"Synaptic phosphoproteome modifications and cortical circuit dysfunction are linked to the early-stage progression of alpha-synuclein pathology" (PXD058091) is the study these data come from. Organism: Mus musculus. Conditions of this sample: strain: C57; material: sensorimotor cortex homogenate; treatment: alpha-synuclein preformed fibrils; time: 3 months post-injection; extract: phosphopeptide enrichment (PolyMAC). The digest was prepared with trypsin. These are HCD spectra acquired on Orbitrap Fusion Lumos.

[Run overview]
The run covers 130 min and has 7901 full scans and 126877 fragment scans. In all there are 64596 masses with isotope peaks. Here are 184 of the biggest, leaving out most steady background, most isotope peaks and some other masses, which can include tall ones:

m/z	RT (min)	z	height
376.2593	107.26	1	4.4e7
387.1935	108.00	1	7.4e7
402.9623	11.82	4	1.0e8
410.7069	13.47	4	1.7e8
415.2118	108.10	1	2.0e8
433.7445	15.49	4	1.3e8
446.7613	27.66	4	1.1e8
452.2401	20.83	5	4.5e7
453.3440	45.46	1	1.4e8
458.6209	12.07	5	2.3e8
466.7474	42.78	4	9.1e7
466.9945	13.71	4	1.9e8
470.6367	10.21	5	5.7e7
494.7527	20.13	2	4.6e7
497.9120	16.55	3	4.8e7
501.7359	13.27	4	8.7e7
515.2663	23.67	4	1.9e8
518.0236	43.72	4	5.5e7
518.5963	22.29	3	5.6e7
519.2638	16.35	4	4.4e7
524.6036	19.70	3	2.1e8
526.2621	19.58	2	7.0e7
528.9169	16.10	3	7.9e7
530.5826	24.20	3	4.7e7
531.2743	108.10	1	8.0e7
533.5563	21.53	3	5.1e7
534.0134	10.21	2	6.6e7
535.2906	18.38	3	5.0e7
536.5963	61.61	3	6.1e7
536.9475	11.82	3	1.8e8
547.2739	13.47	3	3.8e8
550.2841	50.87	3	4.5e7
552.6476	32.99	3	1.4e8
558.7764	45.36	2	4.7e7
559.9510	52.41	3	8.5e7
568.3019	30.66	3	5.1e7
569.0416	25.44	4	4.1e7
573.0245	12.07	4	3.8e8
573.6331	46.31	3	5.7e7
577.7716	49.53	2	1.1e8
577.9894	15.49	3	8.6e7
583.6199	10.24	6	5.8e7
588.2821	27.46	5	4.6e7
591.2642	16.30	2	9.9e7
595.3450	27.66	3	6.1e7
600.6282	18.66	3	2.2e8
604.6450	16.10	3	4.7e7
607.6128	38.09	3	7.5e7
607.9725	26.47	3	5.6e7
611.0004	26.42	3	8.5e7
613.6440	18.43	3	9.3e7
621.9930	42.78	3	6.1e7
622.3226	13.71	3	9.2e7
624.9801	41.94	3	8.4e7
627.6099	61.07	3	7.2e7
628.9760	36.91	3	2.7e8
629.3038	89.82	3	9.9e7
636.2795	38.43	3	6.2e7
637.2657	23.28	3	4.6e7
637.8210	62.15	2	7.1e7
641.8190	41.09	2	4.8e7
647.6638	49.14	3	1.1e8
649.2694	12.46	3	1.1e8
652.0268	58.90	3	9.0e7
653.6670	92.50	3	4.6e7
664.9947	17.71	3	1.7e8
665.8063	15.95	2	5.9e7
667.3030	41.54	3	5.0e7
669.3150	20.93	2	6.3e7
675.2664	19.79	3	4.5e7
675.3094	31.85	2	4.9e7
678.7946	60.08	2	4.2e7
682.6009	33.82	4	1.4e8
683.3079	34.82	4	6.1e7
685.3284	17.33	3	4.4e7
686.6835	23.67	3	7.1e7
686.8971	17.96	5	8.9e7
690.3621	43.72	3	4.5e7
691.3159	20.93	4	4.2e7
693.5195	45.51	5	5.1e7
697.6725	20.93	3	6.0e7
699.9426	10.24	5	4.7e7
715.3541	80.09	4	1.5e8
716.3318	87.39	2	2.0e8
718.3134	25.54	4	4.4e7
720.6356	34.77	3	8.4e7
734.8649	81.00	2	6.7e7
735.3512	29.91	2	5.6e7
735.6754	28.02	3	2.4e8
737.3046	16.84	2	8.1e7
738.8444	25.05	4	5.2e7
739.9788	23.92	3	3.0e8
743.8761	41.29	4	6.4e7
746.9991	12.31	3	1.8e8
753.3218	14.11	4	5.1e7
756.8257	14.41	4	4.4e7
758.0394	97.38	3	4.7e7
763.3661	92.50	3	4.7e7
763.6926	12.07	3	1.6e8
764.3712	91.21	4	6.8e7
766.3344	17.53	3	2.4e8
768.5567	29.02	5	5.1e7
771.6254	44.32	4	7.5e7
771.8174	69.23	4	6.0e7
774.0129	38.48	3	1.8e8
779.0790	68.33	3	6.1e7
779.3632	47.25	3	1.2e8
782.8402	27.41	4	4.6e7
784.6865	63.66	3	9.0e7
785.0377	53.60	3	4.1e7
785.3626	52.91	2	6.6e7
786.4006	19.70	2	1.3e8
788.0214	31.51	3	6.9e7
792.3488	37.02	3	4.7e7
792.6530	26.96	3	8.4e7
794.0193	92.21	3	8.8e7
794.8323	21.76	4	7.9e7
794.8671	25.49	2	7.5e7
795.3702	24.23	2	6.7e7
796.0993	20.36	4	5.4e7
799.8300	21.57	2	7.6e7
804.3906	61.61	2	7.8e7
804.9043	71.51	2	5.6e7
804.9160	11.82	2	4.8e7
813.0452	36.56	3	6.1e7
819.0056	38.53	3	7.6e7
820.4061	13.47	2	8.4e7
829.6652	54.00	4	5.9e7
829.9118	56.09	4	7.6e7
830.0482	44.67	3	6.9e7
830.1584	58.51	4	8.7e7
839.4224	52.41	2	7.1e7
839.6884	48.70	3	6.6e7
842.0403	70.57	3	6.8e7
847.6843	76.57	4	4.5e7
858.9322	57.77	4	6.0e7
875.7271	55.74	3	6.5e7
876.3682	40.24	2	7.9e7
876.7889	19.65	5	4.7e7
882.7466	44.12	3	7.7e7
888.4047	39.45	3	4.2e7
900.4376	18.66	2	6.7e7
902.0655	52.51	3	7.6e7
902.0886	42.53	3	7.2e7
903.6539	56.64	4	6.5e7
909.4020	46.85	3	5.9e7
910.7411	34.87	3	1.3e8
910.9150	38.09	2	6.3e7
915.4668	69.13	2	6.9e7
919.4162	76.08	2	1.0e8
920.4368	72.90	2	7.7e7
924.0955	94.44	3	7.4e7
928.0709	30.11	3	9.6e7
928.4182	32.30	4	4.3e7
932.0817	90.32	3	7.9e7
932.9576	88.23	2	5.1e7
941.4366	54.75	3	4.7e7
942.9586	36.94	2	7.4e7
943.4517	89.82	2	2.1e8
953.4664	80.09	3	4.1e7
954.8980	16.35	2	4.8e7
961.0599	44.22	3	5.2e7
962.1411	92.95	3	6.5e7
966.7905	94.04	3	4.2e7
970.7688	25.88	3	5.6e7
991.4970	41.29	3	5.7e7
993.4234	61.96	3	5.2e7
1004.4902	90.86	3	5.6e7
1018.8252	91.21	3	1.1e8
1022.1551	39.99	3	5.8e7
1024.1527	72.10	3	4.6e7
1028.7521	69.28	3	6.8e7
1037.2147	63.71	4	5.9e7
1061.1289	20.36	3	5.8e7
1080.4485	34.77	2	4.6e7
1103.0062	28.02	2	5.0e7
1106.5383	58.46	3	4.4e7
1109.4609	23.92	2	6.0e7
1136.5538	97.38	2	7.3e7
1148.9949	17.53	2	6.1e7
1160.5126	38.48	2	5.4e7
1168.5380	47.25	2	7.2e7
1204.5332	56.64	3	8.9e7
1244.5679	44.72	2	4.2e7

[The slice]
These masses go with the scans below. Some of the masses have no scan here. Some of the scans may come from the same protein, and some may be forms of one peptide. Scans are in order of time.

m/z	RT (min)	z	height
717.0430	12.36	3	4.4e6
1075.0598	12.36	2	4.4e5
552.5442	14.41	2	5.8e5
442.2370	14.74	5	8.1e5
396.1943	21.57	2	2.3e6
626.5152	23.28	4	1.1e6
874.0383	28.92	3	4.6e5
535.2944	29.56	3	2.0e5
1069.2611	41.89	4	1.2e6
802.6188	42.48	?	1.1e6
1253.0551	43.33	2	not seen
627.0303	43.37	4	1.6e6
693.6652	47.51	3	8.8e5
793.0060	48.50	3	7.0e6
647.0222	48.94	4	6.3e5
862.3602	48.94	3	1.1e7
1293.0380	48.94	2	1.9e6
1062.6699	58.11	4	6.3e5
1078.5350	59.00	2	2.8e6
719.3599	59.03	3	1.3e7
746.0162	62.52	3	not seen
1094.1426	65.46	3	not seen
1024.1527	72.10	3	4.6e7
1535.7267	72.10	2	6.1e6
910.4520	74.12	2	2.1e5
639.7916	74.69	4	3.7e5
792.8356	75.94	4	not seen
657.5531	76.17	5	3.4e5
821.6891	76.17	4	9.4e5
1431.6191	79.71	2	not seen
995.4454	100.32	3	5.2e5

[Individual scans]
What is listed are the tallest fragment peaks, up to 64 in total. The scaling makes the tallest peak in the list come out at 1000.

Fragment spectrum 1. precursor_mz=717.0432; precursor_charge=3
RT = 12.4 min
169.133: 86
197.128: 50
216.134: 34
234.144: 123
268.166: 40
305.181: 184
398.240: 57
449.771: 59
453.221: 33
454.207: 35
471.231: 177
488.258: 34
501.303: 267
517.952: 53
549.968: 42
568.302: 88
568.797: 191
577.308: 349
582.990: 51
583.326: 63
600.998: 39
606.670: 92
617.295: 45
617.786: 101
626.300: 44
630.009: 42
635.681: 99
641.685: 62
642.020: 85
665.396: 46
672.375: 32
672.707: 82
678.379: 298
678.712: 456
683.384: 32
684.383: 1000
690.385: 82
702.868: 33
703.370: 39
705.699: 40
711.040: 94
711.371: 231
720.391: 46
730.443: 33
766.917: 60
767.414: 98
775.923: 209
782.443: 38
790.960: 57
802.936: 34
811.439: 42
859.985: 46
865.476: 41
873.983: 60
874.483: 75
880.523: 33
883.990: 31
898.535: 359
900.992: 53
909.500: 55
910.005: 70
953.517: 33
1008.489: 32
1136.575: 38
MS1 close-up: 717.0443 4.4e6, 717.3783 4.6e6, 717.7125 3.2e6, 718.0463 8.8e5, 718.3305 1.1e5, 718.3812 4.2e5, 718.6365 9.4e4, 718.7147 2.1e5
Best hit: QRADS[Phospho]RESLKPATKPVASK
Chance of being right: 0.55
Runners-up: QRADSRES[Phospho]LKPATKPVASK (0.35)
The fragments leave the site open.
Protein: Microtubule-associated protein 1B (Map1b, P14873)
Peak assignments, taking the likeliest candidate:
169.133 → internal PV-CO
197.128 → internal PV
216.134 → y2-H2O
234.144 → y2
268.166 → internal PVA
305.181 → y3
398.240 → internal KPAT
449.771 → y9++
453.221 → b4-H2O
454.207 → b4-NH3
471.231 → b4
501.303 → y5
577.308 → b10-H3PO4++
617.295 → b10-H2O++
617.786 → b10-NH3++
626.300 → b10++
684.383 → precursor-H3PO4+++
711.040 → precursor-H2O+++
711.371 → precursor-NH3+++
730.443 → y7
775.923 → b14-H3PO4++
790.960 → y15-H3PO4++
873.983 → b16-H3PO4++
874.483 → b16-H3PO4++ 13C
880.523 → y9-H2O
883.990 → y17-H3PO4++
898.535 → y9
909.500 → b17-H3PO4++
910.005 → b17-H3PO4++ 13C

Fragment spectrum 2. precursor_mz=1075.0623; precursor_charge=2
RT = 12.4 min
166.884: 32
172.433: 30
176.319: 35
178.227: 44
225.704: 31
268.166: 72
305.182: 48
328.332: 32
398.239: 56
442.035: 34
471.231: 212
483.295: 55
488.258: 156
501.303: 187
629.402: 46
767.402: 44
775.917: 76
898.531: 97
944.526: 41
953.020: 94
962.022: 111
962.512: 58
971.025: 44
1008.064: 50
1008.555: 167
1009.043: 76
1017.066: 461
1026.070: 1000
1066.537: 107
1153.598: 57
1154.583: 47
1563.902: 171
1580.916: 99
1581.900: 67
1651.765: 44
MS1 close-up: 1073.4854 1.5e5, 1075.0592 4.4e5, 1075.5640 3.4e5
Best hit: QRADSRES[Phospho]LKPATKPVASK
Chance of being right: 0.40
Runners-up: QRADS[Phospho]RESLKPATKPVASK (0.40); QRADSRESLKPAT[Phospho]KPVASK (0.10)
The fragments leave the site open.
Protein: Microtubule-associated protein 1B (Map1b, P14873)
Peak assignments, taking the likeliest candidate:
268.166 → internal PVA
305.182 → y3
398.239 → internal KPAT
471.231 → b4
483.295 → y5-H2O
501.303 → y5
629.402 → y6
775.917 → b14-H3PO4++
898.531 → y9
953.020 → b18-H3PO4++
1026.070 → precursor-H3PO4++
1066.537 → precursor-NH3++
1153.598 → b10-H3PO4
1580.916 → y15-H3PO4

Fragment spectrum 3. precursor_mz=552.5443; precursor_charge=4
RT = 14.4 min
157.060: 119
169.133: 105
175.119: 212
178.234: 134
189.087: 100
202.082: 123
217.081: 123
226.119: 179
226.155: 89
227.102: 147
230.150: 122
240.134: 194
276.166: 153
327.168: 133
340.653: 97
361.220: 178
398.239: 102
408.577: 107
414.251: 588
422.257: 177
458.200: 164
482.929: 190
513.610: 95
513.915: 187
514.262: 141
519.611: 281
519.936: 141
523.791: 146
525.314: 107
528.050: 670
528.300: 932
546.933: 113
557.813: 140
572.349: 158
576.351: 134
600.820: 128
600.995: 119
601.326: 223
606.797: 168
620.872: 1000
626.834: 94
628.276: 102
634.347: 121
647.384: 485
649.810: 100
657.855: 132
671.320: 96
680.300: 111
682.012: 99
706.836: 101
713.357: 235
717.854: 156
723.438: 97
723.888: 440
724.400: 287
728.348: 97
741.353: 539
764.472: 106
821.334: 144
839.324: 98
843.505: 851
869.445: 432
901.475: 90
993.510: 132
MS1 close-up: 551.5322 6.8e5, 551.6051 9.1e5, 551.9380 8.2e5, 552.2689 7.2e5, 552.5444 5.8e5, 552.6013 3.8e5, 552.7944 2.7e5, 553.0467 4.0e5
Best hit: ADSRES[Phospho]LKPATKPVASKSVR
Chance of being right: 0.45
Runners-up: ADS[Phospho]RESLKPATKPVASKSVR (0.45)
The fragments leave the site open.
Protein: Microtubule-associated protein 1B (Map1b, P14873)
Peak assignments, taking the likeliest candidate:
175.119 → y1
226.155 → internal KP
230.150 → internal TK
361.220 → y3
398.239 → internal KPAT
414.251 → y12+++
422.257 → y8++
528.050 → precursor-H3PO4++++
528.300 → precursor-H3PO4++++ 13C
572.349 → y11++
576.351 → y5
620.872 → y12++
647.384 → y6
741.353 → b7-H3PO4
839.324 → b7
843.505 → y8
869.445 → b8-H3PO4

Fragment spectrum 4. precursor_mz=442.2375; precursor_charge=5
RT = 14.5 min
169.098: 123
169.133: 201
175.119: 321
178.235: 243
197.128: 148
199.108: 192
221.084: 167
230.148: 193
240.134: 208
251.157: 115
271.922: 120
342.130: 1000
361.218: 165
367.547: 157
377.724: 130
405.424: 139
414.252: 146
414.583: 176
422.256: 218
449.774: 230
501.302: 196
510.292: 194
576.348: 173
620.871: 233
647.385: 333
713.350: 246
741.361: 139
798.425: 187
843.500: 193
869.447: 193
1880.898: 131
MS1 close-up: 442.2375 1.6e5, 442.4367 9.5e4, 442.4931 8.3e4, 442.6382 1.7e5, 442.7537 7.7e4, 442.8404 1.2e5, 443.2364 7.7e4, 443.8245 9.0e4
Best hit: ADSRES[Phospho]LKPATKPVASKSVR
Chance of being right: 0.45
Runners-up: ADS[Phospho]RESLKPATKPVASKSVR (0.40)
The fragments leave the site open.
Protein: Microtubule-associated protein 1B (Map1b, P14873)
Peak assignments, taking the likeliest candidate:
175.119 → y1
361.218 → y3
414.252 → y12+++
414.583 → y12+++ 13C
422.256 → y8++
576.348 → y5
620.871 → y12++
647.385 → y6
741.361 → b7-H3PO4
843.500 → y8
869.447 → b8-H3PO4

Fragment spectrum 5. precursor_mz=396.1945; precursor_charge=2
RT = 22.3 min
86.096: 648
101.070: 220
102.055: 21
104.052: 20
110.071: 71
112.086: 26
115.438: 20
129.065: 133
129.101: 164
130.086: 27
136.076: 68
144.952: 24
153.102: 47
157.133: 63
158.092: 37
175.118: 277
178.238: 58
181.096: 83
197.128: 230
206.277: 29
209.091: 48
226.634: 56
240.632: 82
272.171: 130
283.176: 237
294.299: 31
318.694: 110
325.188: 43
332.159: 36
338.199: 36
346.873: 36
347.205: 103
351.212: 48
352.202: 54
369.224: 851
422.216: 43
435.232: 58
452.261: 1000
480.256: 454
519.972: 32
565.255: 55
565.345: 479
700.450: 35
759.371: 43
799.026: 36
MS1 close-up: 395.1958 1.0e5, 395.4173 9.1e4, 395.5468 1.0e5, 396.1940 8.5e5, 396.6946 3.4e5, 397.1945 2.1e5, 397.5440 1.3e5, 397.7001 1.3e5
Best hit: GAIT[Phospho]PPR
Chance of being right: 0.95
Protein: Diacylglycerol kinase beta (Dgkb, Q6NS52)
Peak assignments:
86.096 → L/I immonium
101.070 → a2
112.086 → R-NH3 immonium
129.065 → b2
158.092 → y1-NH3
175.118 → y1
226.634 → y4-H3PO4++
272.171 → y2
283.176 → y5-H3PO4++
318.694 → y6-H3PO4++
325.188 → b4-H3PO4
332.159 → y5++
347.205 → precursor-H3PO4++
351.212 → y3-H2O
352.202 → y3-NH3
369.224 → y3
452.261 → y4-H3PO4
565.345 → y5-H3PO4

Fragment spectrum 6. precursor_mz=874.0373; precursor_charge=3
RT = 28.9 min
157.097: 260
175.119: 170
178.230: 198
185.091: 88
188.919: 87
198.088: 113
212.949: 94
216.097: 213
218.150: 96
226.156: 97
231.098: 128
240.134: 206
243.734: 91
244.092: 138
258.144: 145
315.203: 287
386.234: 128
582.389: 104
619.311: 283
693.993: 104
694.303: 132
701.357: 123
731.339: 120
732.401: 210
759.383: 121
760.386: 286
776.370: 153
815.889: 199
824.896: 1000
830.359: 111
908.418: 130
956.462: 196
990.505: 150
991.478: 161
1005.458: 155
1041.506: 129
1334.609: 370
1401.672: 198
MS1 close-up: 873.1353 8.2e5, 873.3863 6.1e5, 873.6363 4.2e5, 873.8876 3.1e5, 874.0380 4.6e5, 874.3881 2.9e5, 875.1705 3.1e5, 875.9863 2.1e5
Best hit: GASQVS[Phospho]PSEQS[Phospho]PEADEKLSGQATR picked at isotope +1
Chance of being right: 0.70
Runners-up: GASQVS[Phospho]PS[Phospho]EQSPEADEKLSGQATR picked at isotope +1 (0.15)
The fragments leave the site open.
Protein: E3 ubiquitin-protein ligase TTC3 (Ttc3, O88196)
Peak assignments, taking the likeliest candidate:
175.119 → y1
198.088 → b3-H2O
216.097 → b3
240.134 → internal LSG-H2O
258.144 → internal LSG
619.311 → y6
701.357 → y13++
732.401 → y7
956.462 → y18-H3PO4++
1005.458 → y18++
1401.672 → y13

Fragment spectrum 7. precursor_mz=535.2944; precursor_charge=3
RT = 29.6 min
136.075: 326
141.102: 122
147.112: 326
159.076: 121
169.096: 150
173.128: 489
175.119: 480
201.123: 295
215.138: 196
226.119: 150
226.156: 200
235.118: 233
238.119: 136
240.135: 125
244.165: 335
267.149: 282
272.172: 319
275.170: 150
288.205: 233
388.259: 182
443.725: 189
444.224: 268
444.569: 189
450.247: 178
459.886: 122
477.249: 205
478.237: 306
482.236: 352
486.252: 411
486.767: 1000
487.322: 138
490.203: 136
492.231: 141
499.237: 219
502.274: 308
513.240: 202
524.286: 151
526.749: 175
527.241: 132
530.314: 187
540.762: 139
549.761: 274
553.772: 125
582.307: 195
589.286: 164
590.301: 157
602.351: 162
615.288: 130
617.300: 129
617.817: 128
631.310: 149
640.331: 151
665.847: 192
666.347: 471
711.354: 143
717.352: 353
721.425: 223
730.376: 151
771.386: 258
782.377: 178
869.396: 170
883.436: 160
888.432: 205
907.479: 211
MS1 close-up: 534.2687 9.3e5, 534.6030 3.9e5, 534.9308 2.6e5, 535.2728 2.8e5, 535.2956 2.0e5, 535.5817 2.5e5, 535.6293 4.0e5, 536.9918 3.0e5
Best hit: LKETQPGEAYVIQK
Chance of being right: 0.90
Protein: Microtubule-associated protein 1B (Map1b, P14873)
Peak assignments:
136.075 → Y immonium
147.112 → y1
244.165 → y4++
275.170 → y2
388.259 → y3
487.322 → y4
721.425 → y6
883.436 → b8
907.479 → y8

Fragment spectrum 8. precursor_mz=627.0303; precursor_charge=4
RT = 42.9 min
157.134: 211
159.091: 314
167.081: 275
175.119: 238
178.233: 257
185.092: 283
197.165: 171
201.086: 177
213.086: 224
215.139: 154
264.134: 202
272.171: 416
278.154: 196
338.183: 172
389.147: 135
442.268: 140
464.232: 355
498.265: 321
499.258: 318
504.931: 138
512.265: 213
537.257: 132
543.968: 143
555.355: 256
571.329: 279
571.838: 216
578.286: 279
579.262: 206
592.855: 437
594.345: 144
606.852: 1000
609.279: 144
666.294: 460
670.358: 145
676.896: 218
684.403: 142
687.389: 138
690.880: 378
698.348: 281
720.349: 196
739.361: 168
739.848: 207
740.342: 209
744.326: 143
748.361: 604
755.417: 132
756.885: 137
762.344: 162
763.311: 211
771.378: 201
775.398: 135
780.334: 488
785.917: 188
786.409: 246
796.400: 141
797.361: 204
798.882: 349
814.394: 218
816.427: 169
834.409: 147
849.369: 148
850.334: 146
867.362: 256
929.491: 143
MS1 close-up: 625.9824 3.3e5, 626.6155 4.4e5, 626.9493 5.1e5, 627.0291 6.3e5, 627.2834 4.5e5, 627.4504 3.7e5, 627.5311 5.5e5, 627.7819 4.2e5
Best hit: KIAELEEERS[Phospho]QGSTSNSDWMK
Chance of being right: 0.55
Runners-up: KIAELEEERSQGS[Phospho]TSNSDWMK (0.40)
The fragments leave the site open.
Protein: Microtubule-associated protein 1B (Map1b, P14873)
Peak assignments, taking the likeliest candidate:
159.091 → W immonium
278.154 → y2
389.147 → internal SDW
442.268 → b4
464.232 → y3
555.355 → b5
579.262 → y4
666.294 → y5
684.403 → b6
720.349 → b13-H3PO4++
763.311 → y6-NH3
780.334 → y6
796.400 → b7-NH3
814.394 → b15-H3PO4++
849.369 → y7-H2O
850.334 → y7-NH3
867.362 → y7

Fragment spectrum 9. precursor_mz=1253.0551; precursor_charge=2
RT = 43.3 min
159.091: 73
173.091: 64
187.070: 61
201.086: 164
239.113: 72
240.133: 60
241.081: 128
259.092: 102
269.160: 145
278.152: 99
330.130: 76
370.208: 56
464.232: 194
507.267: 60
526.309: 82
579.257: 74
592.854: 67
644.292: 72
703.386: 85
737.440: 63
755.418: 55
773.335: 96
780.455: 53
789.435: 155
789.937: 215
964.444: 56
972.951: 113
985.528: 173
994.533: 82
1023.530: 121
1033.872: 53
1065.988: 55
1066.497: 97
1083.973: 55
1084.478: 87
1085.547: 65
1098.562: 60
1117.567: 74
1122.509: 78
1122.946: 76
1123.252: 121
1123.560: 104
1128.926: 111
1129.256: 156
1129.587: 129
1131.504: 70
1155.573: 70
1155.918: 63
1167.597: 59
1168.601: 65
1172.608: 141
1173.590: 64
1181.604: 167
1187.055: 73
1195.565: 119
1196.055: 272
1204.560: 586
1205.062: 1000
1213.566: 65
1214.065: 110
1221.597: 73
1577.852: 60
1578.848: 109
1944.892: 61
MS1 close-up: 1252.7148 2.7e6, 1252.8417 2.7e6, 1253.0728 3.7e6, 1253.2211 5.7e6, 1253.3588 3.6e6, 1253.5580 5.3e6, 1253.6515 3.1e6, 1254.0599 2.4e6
Best hit: KIAELEEERS[Phospho]QGSTSNSDWMK
Chance of being right: 0.40
Runners-up: KIAELEEERSQGS[Phospho]TSNSDWMK (0.15); KIAELEEERSQGSTS[Phospho]NSDWMK (0.15); KIAELEEERSQGSTSNS[Phospho]DWMK (0.10)
The fragments leave the site open.
Protein: Microtubule-associated protein 1B (Map1b, P14873), if the peptide is right
Peak assignments, taking the likeliest candidate:
159.091 → W immonium
278.152 → y2
464.232 → y3
579.257 → y4
1098.562 → b9
1167.597 → b10-H3PO4
1168.601 → b10-H3PO4 13C

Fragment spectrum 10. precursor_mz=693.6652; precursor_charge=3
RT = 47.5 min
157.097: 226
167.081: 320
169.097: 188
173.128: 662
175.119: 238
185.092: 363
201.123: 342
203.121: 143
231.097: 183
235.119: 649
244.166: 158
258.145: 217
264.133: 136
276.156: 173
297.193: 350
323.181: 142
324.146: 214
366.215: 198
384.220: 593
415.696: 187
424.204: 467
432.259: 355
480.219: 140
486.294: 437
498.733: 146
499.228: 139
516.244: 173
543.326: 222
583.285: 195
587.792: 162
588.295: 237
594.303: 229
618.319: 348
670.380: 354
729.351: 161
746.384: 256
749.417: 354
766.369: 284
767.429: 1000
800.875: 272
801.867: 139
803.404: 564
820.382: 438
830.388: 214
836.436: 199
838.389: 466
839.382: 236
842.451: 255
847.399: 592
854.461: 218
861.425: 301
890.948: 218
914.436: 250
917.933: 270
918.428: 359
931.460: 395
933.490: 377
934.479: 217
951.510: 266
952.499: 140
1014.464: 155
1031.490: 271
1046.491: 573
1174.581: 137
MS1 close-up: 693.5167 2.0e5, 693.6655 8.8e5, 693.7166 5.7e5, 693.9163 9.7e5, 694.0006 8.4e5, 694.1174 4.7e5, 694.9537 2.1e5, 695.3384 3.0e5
Best hit: LSPAKS[Phospho]PSLS[Phospho]PSPPSPIEK
Chance of being right: 0.40
Runners-up: LSPAKS[Phospho]PS[Phospho]LSPSPPSPIEK (0.25); LSPAKSPS[Phospho]LS[Phospho]PSPPSPIEK (0.10); LSPAKS[Phospho]PSLSPS[Phospho]PPSPIEK (0.05)
The fragments leave the site open.
Protein: Microtubule-associated protein 1B (Map1b, P14873), if the peptide is right
Peak assignments, taking the likeliest candidate:
173.128 → a2
201.123 → b2
258.145 → y2-H2O
276.156 → y2
297.193 → internal PAK
324.146 → b6-NH3++
384.220 → y7++
415.696 → b8-H2O++
432.259 → b9-H3PO4++
486.294 → y4
670.380 → y6
749.417 → y7-H2O
767.429 → y7
830.388 → b8-H2O
836.436 → y8-H2O
854.461 → y8
890.948 → y17-H3PO4++
933.490 → y9-H2O
934.479 → y9-NH3
951.510 → y9

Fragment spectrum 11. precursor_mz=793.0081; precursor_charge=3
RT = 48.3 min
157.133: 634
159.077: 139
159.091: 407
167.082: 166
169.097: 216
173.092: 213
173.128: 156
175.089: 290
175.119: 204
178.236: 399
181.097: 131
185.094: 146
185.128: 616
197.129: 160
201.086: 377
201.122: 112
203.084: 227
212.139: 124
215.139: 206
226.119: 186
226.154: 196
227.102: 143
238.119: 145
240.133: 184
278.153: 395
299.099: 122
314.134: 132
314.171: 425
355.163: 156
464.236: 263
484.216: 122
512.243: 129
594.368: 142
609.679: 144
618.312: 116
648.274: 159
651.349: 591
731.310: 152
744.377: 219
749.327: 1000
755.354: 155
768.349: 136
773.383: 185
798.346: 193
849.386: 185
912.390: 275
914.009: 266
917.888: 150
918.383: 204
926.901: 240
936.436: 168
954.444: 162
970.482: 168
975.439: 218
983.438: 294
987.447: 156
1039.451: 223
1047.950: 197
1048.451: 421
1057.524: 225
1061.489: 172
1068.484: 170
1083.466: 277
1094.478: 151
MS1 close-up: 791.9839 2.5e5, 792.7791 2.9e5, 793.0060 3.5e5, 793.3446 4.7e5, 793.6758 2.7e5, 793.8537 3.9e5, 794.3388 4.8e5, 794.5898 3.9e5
Best hit: IAELEEERSQGSTSNS[Phospho]DWMK
Chance of being right: 0.40
Runners-up: IAELEEERSQGSTS[Phospho]NSDWMK (0.25); IAELEEERSQGS[Phospho]TSNSDWMK (0.20); IAELEEERSQGST[Phospho]SNSDWMK (0.15)
The fragments leave the site open.
Protein: Microtubule-associated protein 1B (Map1b, P14873)
Peak assignments, taking the likeliest candidate:
157.133 → a2
159.091 → W immonium
185.128 → b2
278.153 → y2
314.171 → b3
464.236 → y3
648.274 → y5-H3PO4
926.901 → y16-H3PO4++
970.482 → b8
983.438 → y17-H3PO4++
1047.950 → y18-H3PO4++
1048.451 → y18-H3PO4++ 13C
1057.524 → b9
1083.466 → y19-H3PO4++

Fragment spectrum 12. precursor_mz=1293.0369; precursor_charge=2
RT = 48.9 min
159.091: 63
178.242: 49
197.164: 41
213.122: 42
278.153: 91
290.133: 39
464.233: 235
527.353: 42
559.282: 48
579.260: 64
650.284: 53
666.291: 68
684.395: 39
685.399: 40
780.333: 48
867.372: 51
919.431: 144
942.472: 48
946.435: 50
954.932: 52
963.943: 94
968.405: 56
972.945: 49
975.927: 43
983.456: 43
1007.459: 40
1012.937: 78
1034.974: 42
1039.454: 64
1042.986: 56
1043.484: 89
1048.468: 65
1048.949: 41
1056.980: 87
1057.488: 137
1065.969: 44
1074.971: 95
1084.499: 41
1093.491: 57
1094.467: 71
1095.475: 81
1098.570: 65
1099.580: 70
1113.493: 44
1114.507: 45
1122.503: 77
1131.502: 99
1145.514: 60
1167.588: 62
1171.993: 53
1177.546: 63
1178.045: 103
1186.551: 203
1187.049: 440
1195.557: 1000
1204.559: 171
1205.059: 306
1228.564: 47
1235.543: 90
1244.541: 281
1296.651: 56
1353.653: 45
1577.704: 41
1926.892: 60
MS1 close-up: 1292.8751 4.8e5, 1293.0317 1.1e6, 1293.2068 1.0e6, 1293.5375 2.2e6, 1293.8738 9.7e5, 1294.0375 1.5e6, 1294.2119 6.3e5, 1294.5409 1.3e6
Best hit: KIAELEEERS[Phospho]QGS[Phospho]TSNSDWMK
Chance of being right: 0.85
Runners-up: KIAELEEERS[Phospho]QGST[Phospho]SNSDWMK (0.10)
The fragments leave the site open.
Protein: Microtubule-associated protein 1B (Map1b, P14873)
Peak assignments, taking the likeliest candidate:
159.091 → W immonium
278.153 → y2
464.233 → y3
579.260 → y4
666.291 → y5
684.395 → b6
780.333 → y6
867.372 → y7
942.472 → b8
954.932 → b17-H3PO4++
968.405 → y8
1094.467 → y10-H3PO4
1095.475 → y10-H3PO4 13C
1098.570 → b9
1099.580 → b9 13C
1167.588 → b10-H3PO4

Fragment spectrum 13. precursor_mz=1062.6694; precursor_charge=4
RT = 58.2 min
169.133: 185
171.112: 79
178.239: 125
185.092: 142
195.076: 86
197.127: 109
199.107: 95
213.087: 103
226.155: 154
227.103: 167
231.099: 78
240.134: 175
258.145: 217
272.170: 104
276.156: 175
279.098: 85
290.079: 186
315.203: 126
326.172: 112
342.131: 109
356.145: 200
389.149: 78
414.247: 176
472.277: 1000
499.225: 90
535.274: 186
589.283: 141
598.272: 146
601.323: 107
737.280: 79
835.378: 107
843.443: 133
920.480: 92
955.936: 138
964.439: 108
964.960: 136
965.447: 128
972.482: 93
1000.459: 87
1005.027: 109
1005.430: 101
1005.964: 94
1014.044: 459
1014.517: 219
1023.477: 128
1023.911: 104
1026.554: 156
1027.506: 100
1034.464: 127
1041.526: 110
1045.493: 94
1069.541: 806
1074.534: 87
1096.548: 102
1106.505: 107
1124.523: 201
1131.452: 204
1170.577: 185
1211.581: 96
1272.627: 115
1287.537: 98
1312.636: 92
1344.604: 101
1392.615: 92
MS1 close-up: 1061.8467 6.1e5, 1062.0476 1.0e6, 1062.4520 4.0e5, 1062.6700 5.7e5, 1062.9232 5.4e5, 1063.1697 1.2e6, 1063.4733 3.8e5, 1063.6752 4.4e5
Best hit: ETEVS[Phospho]KGSAES[Phospho]PDEGIT[Phospho]TTEGEGEC[Carbamidomethyl]EQTPEELEPVEK
Chance of being right: 0.15
Runners-up: ETEVS[Phospho]KGSAES[Phospho]PDEGITT[Phospho]TEGEGEC[Carbamidomethyl]EQTPEELEPVEK (0.10); ETEVS[Phospho]KGSAES[Phospho]PDEGITTT[Phospho]EGEGEC[Carbamidomethyl]EQTPEELEPVEK (0.10); ETEVSKGS[Phospho]AES[Phospho]PDEGIT[Phospho]TTEGEGEC[Carbamidomethyl]EQTPEELEPVEK (0.10)
The fragments leave the site open.
Protein: Microtubule-associated protein 1B (Map1b, P14873), if the peptide is right
Peak assignments, taking the likeliest candidate:
213.087 → b2-H2O
231.099 → b2
258.145 → y2-H2O
276.156 → y2
326.172 → internal EPV
342.131 → b3-H2O
356.145 → internal PEE
472.277 → y4
535.274 → y9++
598.272 → internal PEELE
601.323 → y5
737.280 → b6-NH3
843.443 → y7
972.482 → y8
1000.459 → b10-H3PO4
1069.541 → y9
1170.577 → y10

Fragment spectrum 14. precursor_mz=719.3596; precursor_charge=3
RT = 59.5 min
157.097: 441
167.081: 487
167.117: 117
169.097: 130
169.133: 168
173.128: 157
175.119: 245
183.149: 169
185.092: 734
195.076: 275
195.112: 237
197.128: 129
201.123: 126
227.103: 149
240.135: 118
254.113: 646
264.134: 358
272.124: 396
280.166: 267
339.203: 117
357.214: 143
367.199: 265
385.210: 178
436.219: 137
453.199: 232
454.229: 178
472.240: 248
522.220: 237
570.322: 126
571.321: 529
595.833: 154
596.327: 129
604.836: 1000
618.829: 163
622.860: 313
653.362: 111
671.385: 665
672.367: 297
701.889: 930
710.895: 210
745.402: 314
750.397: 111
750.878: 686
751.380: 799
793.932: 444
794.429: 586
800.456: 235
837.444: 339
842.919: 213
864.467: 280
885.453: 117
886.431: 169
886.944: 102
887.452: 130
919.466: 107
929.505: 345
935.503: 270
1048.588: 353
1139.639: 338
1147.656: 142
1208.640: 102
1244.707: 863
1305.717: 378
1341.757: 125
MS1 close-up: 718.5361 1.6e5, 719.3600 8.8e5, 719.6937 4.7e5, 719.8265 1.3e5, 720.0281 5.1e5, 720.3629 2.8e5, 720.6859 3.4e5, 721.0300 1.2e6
Best hit: SPSLSPSPPS[Phospho]PIEKTPLGER
Chance of being right: 0.99
Protein: Microtubule-associated protein 1B (Map1b, P14873)
Peak assignments:
157.097 → a2
167.081 → b2-H2O
167.117 → internal PP-CO
173.128 → internal SL-CO
175.119 → y1
185.092 → b2
195.112 → internal PP
201.123 → internal SL
254.113 → b3-H2O
272.124 → b3
357.214 → a4
367.199 → b4-H2O
385.210 → b4
454.229 → b5-H2O
472.240 → b5
570.322 → y10++
571.321 → y5
604.836 → y11-H3PO4++
653.362 → y12-H3PO4++
672.367 → y6
701.889 → y13-H3PO4++
745.402 → y14-H3PO4++
750.878 → y13++
751.380 → y13++ 13C
793.932 → y15-H3PO4++
794.429 → y15-H3PO4++ 13C
800.456 → y7
837.444 → y16-H3PO4++
842.919 → y15++
886.431 → y16++
929.505 → y8
1139.639 → y10
1305.717 → y12-H3PO4

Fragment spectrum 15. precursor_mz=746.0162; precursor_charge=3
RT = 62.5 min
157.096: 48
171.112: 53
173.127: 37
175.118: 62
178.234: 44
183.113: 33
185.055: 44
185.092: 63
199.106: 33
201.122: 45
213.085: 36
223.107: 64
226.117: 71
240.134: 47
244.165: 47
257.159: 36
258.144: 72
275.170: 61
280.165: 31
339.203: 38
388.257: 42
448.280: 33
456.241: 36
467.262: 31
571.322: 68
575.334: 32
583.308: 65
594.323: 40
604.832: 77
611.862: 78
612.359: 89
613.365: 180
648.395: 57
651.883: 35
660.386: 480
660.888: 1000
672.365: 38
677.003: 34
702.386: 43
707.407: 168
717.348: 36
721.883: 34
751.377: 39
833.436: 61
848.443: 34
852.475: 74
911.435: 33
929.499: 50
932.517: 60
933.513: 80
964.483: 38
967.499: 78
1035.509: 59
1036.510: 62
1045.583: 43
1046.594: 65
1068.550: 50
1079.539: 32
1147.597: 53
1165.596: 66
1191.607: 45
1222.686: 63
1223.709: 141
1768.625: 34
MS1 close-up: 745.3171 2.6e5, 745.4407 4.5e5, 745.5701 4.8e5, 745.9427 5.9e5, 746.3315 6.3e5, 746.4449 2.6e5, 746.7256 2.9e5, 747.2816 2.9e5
Against scan 14, the neutral mass is about 79.97 Da heavier. Recurring here: scan 14's b2, y1, y5, y6 and y8.
Best hit: SPSLS[Phospho]PSPPS[Phospho]PIEKTPLGER
Chance of being right: 0.50
Runners-up: SPSLSPS[Phospho]PPS[Phospho]PIEKTPLGER (0.15); SPS[Phospho]LSPSPPS[Phospho]PIEKTPLGER (0.10)
The fragments leave the site open.
Protein: Microtubule-associated protein 1B (Map1b, P14873), if the peptide is right
Peak assignments, taking the likeliest candidate:
157.096 → a2
175.118 → y1
185.092 → b2
571.322 → y5
604.832 → y11-H3PO4++
672.365 → y6
929.499 → y8

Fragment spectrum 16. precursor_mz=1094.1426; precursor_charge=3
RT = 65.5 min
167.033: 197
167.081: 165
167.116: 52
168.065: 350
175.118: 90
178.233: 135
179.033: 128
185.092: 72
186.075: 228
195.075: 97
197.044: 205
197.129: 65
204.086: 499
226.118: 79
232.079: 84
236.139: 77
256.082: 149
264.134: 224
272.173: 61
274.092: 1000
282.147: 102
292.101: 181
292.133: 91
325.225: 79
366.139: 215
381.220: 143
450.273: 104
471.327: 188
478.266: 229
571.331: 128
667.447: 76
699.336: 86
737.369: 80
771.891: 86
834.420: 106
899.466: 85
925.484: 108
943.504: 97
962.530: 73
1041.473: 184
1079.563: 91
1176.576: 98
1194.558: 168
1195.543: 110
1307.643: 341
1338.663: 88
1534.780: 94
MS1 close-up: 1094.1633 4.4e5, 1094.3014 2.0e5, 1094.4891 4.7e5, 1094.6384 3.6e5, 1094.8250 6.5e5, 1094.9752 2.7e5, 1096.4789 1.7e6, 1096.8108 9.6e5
Best hit: unidentified

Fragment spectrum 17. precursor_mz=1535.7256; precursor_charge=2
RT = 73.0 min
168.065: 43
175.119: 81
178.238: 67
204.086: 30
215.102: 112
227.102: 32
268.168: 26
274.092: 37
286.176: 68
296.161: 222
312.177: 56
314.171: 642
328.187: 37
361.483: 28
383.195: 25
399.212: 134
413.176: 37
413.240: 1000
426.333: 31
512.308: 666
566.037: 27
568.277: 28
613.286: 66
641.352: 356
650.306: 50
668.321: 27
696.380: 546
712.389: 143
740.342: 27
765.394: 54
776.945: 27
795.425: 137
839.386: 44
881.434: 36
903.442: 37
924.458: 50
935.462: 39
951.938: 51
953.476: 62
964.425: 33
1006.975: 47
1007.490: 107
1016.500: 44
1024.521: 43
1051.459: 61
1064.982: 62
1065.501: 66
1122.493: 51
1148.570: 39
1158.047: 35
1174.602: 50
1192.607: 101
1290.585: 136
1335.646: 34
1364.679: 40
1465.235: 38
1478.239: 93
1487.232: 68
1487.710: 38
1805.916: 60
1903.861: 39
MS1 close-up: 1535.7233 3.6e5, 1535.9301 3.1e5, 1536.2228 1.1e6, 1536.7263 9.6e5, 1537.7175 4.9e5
Best hit: [Acetyl]-ATVVVEATEPEPSGSIGNPAASTS[Phospho]PSLSHR
Chance of being right: 0.98
Protein: Microtubule-associated protein 1B (Map1b, P14873)
Peak assignments:
175.119 → y1
215.102 → b2
227.102 → internal EP
286.176 → a3
296.161 → b3-H2O
312.177 → y2
314.171 → b3
328.187 → internal VVE
399.212 → y3
413.240 → b4
512.308 → b5
641.352 → b6
696.380 → y6
712.389 → b7
765.394 → y7-H3PO4
795.425 → b8-H2O
924.458 → b9-H2O
951.938 → y19++
953.476 → y9-H3PO4
964.425 → y8
1024.521 → y10-H3PO4
1051.459 → y9
1064.982 → y21++
1122.493 → y10
1192.607 → y12-H3PO4
1290.585 → y12

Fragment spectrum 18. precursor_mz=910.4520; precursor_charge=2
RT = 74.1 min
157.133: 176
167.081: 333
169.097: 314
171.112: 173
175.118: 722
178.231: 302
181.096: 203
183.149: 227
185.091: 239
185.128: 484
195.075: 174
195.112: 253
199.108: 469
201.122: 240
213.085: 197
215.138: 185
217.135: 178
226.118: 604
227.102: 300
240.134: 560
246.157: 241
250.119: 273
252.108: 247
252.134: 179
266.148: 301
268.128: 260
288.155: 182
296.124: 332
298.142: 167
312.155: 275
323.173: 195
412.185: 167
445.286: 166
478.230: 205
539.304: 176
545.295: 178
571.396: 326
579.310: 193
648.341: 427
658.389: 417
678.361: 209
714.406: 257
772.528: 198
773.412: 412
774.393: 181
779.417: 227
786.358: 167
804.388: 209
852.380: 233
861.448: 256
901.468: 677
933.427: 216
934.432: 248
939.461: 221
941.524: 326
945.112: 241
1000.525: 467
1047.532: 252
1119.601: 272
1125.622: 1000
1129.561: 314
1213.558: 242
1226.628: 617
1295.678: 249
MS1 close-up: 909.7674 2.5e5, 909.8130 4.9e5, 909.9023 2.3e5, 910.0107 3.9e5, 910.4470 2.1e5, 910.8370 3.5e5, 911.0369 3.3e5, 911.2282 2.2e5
Best hit: LALES[Phospho]PEVQDLQLER
Chance of being right: 0.90
Protein: Vacuolar protein sorting-associated protein 37C (Vps37c, Q8R105)
Peak assignments:
157.133 → a2
175.118 → y1
185.128 → b2
545.295 → y4
648.341 → y11-H3PO4++
658.389 → y5
773.412 → y6
861.448 → precursor-H3PO4++
901.468 → y7
1000.525 → y8
1129.561 → y9
1226.628 → y10

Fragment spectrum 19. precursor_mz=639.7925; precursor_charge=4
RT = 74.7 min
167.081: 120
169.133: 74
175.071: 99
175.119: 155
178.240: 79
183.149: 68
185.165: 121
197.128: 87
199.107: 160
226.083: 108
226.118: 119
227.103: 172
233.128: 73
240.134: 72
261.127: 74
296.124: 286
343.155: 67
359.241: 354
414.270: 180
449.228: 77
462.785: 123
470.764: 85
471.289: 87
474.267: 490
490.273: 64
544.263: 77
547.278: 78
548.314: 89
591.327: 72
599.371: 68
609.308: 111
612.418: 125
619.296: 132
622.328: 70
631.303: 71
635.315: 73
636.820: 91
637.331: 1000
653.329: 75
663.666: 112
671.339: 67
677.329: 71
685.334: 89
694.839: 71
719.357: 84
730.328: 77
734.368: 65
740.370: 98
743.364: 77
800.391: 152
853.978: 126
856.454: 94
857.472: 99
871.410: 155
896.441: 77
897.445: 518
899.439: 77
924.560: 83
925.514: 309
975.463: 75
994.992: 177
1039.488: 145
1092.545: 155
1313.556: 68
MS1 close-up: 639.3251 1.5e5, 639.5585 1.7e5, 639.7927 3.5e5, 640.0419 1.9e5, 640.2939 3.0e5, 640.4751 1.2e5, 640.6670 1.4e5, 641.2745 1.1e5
Best hit: SSS[Phospho]PEPVTHLKWDDPYYDIAR
Chance of being right: 0.80
Protein: Rho GTPase-activating protein 1 (Arhgap1, Q5FWK3), if the peptide is right
Peak assignments:
175.071 → b2
175.119 → y1
359.241 → y3
449.228 → y7++
474.267 → y4
548.314 → internal PVTHL
637.331 → y5
663.666 → y16+++
800.391 → y6
897.445 → y7
994.992 → y16++

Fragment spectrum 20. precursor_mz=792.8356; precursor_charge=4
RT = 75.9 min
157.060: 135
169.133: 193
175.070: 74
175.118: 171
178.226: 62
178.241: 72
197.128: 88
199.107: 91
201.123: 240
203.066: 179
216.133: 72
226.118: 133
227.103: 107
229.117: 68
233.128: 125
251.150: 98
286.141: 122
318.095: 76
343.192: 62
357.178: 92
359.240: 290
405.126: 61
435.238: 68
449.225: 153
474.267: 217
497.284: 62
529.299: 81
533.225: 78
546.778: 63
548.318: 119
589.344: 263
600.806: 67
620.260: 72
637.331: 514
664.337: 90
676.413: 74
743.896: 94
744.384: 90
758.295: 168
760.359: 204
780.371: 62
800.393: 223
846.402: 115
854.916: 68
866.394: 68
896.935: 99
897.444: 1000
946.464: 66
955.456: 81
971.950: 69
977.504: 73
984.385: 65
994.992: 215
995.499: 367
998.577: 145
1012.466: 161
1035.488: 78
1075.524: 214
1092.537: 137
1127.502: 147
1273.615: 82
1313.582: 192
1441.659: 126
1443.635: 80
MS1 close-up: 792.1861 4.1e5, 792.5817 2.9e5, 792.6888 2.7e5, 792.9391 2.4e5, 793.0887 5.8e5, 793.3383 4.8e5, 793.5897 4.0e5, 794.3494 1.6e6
Best hit: SDDSKSS[Phospho]S[Phospho]PEPVTHLKWDDPYYDIAR
Chance of being right: 0.60
Runners-up: SDDSKS[Phospho]SS[Phospho]PEPVTHLKWDDPYYDIAR (0.30); SDDSKS[Phospho]S[Phospho]SPEPVTHLKWDDPYYDIAR (0.05)
The fragments leave the site open.
Protein: Rho GTPase-activating protein 1 (Arhgap1, Q5FWK3)
Peak assignments, taking the likeliest candidate:
169.133 → internal PV-CO
175.070 → a2
175.118 → y1
197.128 → internal PV
199.107 → internal PE-CO
201.123 → internal VT
203.066 → b2
216.133 → internal SK
227.103 → internal PE
229.117 → internal DI
251.150 → internal HL
318.095 → b3
359.240 → y3
405.126 → b4
449.225 → y7++
474.267 → y4
533.225 → b5
548.318 → internal PVTHL
620.260 → b6
637.331 → y5
676.413 → internal PVTHLK
800.393 → y6
846.402 → y13++
896.935 → y14++
897.444 → y7
946.464 → y15++
994.992 → y16++
995.499 → y16++ 13C
1012.466 → y8
1127.502 → y9
1313.582 → y10
1441.659 → y11

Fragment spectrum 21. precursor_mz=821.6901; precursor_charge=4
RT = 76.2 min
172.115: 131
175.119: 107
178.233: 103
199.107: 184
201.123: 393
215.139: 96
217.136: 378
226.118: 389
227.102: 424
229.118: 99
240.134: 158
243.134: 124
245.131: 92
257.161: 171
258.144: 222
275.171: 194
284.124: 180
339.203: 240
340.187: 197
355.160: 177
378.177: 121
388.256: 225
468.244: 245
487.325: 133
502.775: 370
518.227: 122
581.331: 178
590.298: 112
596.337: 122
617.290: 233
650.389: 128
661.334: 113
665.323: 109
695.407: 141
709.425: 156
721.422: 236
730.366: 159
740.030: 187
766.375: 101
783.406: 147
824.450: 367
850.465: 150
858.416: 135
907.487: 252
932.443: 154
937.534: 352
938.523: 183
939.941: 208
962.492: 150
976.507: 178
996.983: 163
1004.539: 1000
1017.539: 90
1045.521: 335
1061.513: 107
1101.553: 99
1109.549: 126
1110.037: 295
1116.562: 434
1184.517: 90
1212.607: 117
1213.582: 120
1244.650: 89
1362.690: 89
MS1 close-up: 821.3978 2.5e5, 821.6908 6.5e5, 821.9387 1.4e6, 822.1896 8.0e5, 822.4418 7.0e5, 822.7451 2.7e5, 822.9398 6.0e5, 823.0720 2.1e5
Compared with scan 7, the neutral mass is about 1679.87 Da heavier. Shared peaks include scan 7's y2, y3, y4, y6 and y8.
Best hit: DIKPQLELIEDEEKLKETQPGEAYVIQK
Chance of being right: 0.99
Protein: Microtubule-associated protein 1B (Map1b, P14873)
Peak assignments:
201.123 → a2
215.139 → internal LE-CO
226.118 → internal PQ
229.118 → b2
243.134 → internal LE
257.161 → y2-H2O
258.144 → y2-NH3
275.171 → y2
284.124 → internal PGE
339.203 → b3-H2O
340.187 → b3-NH3
355.160 → internal PGEA
388.256 → y3
468.244 → internal PQLE
487.325 → y4
502.775 → y9++
518.227 → internal PGEAY
581.331 → b10-H2O++
617.290 → internal PGEAYV
650.389 → y5
695.407 → b6
721.422 → y6
824.450 → b7
850.465 → y7
907.487 → y8
937.534 → b8
976.507 → y25+++
1004.539 → y9
1017.539 → b17-NH3++
1362.690 → y12

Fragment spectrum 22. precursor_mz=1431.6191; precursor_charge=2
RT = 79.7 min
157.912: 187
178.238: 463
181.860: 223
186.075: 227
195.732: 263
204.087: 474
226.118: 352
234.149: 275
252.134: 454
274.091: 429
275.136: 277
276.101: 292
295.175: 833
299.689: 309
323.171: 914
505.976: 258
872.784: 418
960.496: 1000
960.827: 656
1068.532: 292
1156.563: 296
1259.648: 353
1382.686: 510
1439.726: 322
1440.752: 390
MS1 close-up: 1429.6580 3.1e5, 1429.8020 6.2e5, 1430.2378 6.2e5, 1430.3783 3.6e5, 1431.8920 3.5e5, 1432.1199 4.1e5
Best hit: no reliable match

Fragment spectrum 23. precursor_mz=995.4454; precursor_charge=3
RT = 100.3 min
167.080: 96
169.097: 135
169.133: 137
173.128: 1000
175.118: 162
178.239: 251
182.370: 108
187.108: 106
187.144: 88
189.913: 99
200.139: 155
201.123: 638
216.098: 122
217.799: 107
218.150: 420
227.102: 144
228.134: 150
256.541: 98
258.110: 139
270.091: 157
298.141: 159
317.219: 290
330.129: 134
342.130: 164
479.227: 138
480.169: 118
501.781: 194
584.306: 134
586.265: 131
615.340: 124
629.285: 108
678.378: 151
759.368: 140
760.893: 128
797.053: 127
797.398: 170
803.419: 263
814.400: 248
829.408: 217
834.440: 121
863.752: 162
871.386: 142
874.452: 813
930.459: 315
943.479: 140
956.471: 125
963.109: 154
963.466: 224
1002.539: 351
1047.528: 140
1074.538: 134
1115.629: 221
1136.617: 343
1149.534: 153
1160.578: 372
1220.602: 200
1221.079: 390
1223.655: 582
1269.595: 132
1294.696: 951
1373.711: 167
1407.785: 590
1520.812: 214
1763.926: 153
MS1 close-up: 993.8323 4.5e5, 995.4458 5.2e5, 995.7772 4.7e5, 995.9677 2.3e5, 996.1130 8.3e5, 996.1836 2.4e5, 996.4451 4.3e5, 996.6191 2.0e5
Best hit: SLMS[Phospho]S[Phospho]PEDLTKDFEELKAEEIDVAK
Chance of being right: 0.65
Runners-up: SLMSS[Phospho]PEDLT[Phospho]KDFEELKAEEIDVAK (0.10); S[Phospho]LMSS[Phospho]PEDLTKDFEELKAEEIDVAK (0.05)
The fragments leave the site open.
Protein: Microtubule-associated protein 1B (Map1b, P14873), if the peptide is right
Peak assignments, taking the likeliest candidate:
173.128 → a2
200.139 → y2-H2O
201.123 → b2
218.150 → y2
317.219 → y3
330.129 → internal AEE
342.130 → internal PED
501.781 → y9++
760.893 → y13++
803.419 → y7
874.452 → y8
1002.539 → y9
1115.629 → y10
1373.711 → y12
1763.926 → y15

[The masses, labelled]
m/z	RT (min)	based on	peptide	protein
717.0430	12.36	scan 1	QRADS[Phospho]RESLKPATKPVASK (site uncertain)	Map1b
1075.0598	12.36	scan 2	QRADSRES[Phospho]LKPATKPVASK (site uncertain)	Map1b
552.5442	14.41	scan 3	ADSRES[Phospho]LKPATKPVASKSVR (site uncertain)	Map1b
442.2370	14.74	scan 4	ADSRES[Phospho]LKPATKPVASKSVR (site uncertain)	Map1b
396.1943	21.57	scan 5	GAIT[Phospho]PPR	Dgkb
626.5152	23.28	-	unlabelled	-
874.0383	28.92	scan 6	GASQVS[Phospho]PSEQS[Phospho]PEADEKLSGQATR picked at isotope +1 (site uncertain)	Ttc3
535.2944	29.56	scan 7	LKETQPGEAYVIQK	Map1b
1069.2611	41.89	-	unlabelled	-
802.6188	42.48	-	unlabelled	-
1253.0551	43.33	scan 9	KIAELEEERS[Phospho]QGSTSNSDWMK (only a guess)	Map1b, if the peptide is right
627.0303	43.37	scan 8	KIAELEEERS[Phospho]QGSTSNSDWMK (site uncertain)	Map1b
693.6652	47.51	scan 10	LSPAKS[Phospho]PSLS[Phospho]PSPPSPIEK (only a guess)	Map1b, if the peptide is right
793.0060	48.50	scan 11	IAELEEERSQGSTSNS[Phospho]DWMK (site uncertain)	Map1b
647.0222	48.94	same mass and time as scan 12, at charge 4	KIAELEEERS[Phospho]QGS[Phospho]TSNSDWMK (site uncertain)	Map1b
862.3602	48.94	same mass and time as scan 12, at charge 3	KIAELEEERS[Phospho]QGS[Phospho]TSNSDWMK (site uncertain)	Map1b
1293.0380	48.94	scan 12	KIAELEEERS[Phospho]QGS[Phospho]TSNSDWMK (site uncertain)	Map1b
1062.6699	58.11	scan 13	ETEVS[Phospho]KGSAES[Phospho]PDEGIT[Phospho]TTEGEGEC[Carbamidomethyl]EQTPEELEPVEK (only a guess)	Map1b, if the peptide is right
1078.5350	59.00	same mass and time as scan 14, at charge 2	SPSLSPSPPS[Phospho]PIEKTPLGER	Map1b
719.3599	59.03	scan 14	SPSLSPSPPS[Phospho]PIEKTPLGER	Map1b
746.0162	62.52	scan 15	SPSLS[Phospho]PSPPS[Phospho]PIEKTPLGER (uncertain)	Map1b, if the peptide is right
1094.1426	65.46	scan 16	unlabelled	-
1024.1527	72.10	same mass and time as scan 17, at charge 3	[Acetyl]-ATVVVEATEPEPSGSIGNPAASTS[Phospho]PSLSHR	Map1b
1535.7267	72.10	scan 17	[Acetyl]-ATVVVEATEPEPSGSIGNPAASTS[Phospho]PSLSHR	Map1b
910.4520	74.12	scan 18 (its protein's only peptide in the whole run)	LALES[Phospho]PEVQDLQLER	Vps37c (rests on one peptide)
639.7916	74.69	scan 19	SSS[Phospho]PEPVTHLKWDDPYYDIAR (uncertain)	Arhgap1, if the peptide is right
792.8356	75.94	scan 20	SDDSKSS[Phospho]S[Phospho]PEPVTHLKWDDPYYDIAR (site uncertain)	Arhgap1
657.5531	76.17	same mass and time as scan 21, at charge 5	DIKPQLELIEDEEKLKETQPGEAYVIQK	Map1b
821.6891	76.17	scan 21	DIKPQLELIEDEEKLKETQPGEAYVIQK	Map1b
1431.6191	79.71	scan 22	unlabelled	-
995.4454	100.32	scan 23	SLMS[Phospho]S[Phospho]PEDLTKDFEELKAEEIDVAK (uncertain)	Map1b, if the peptide is right

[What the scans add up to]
- Scans 1, 2, 3, 4, 7, 8, 11, 12, 14, 17 and 21: 8 peptides of Microtubule-associated protein 1B (Map1b, P14873). These scans cover residues 2-31, 327-347, 537-558, 850-877 and 1251-1270 of its 2464 residues. Scans 9, 10, 13, 15 and 23 may belong here too.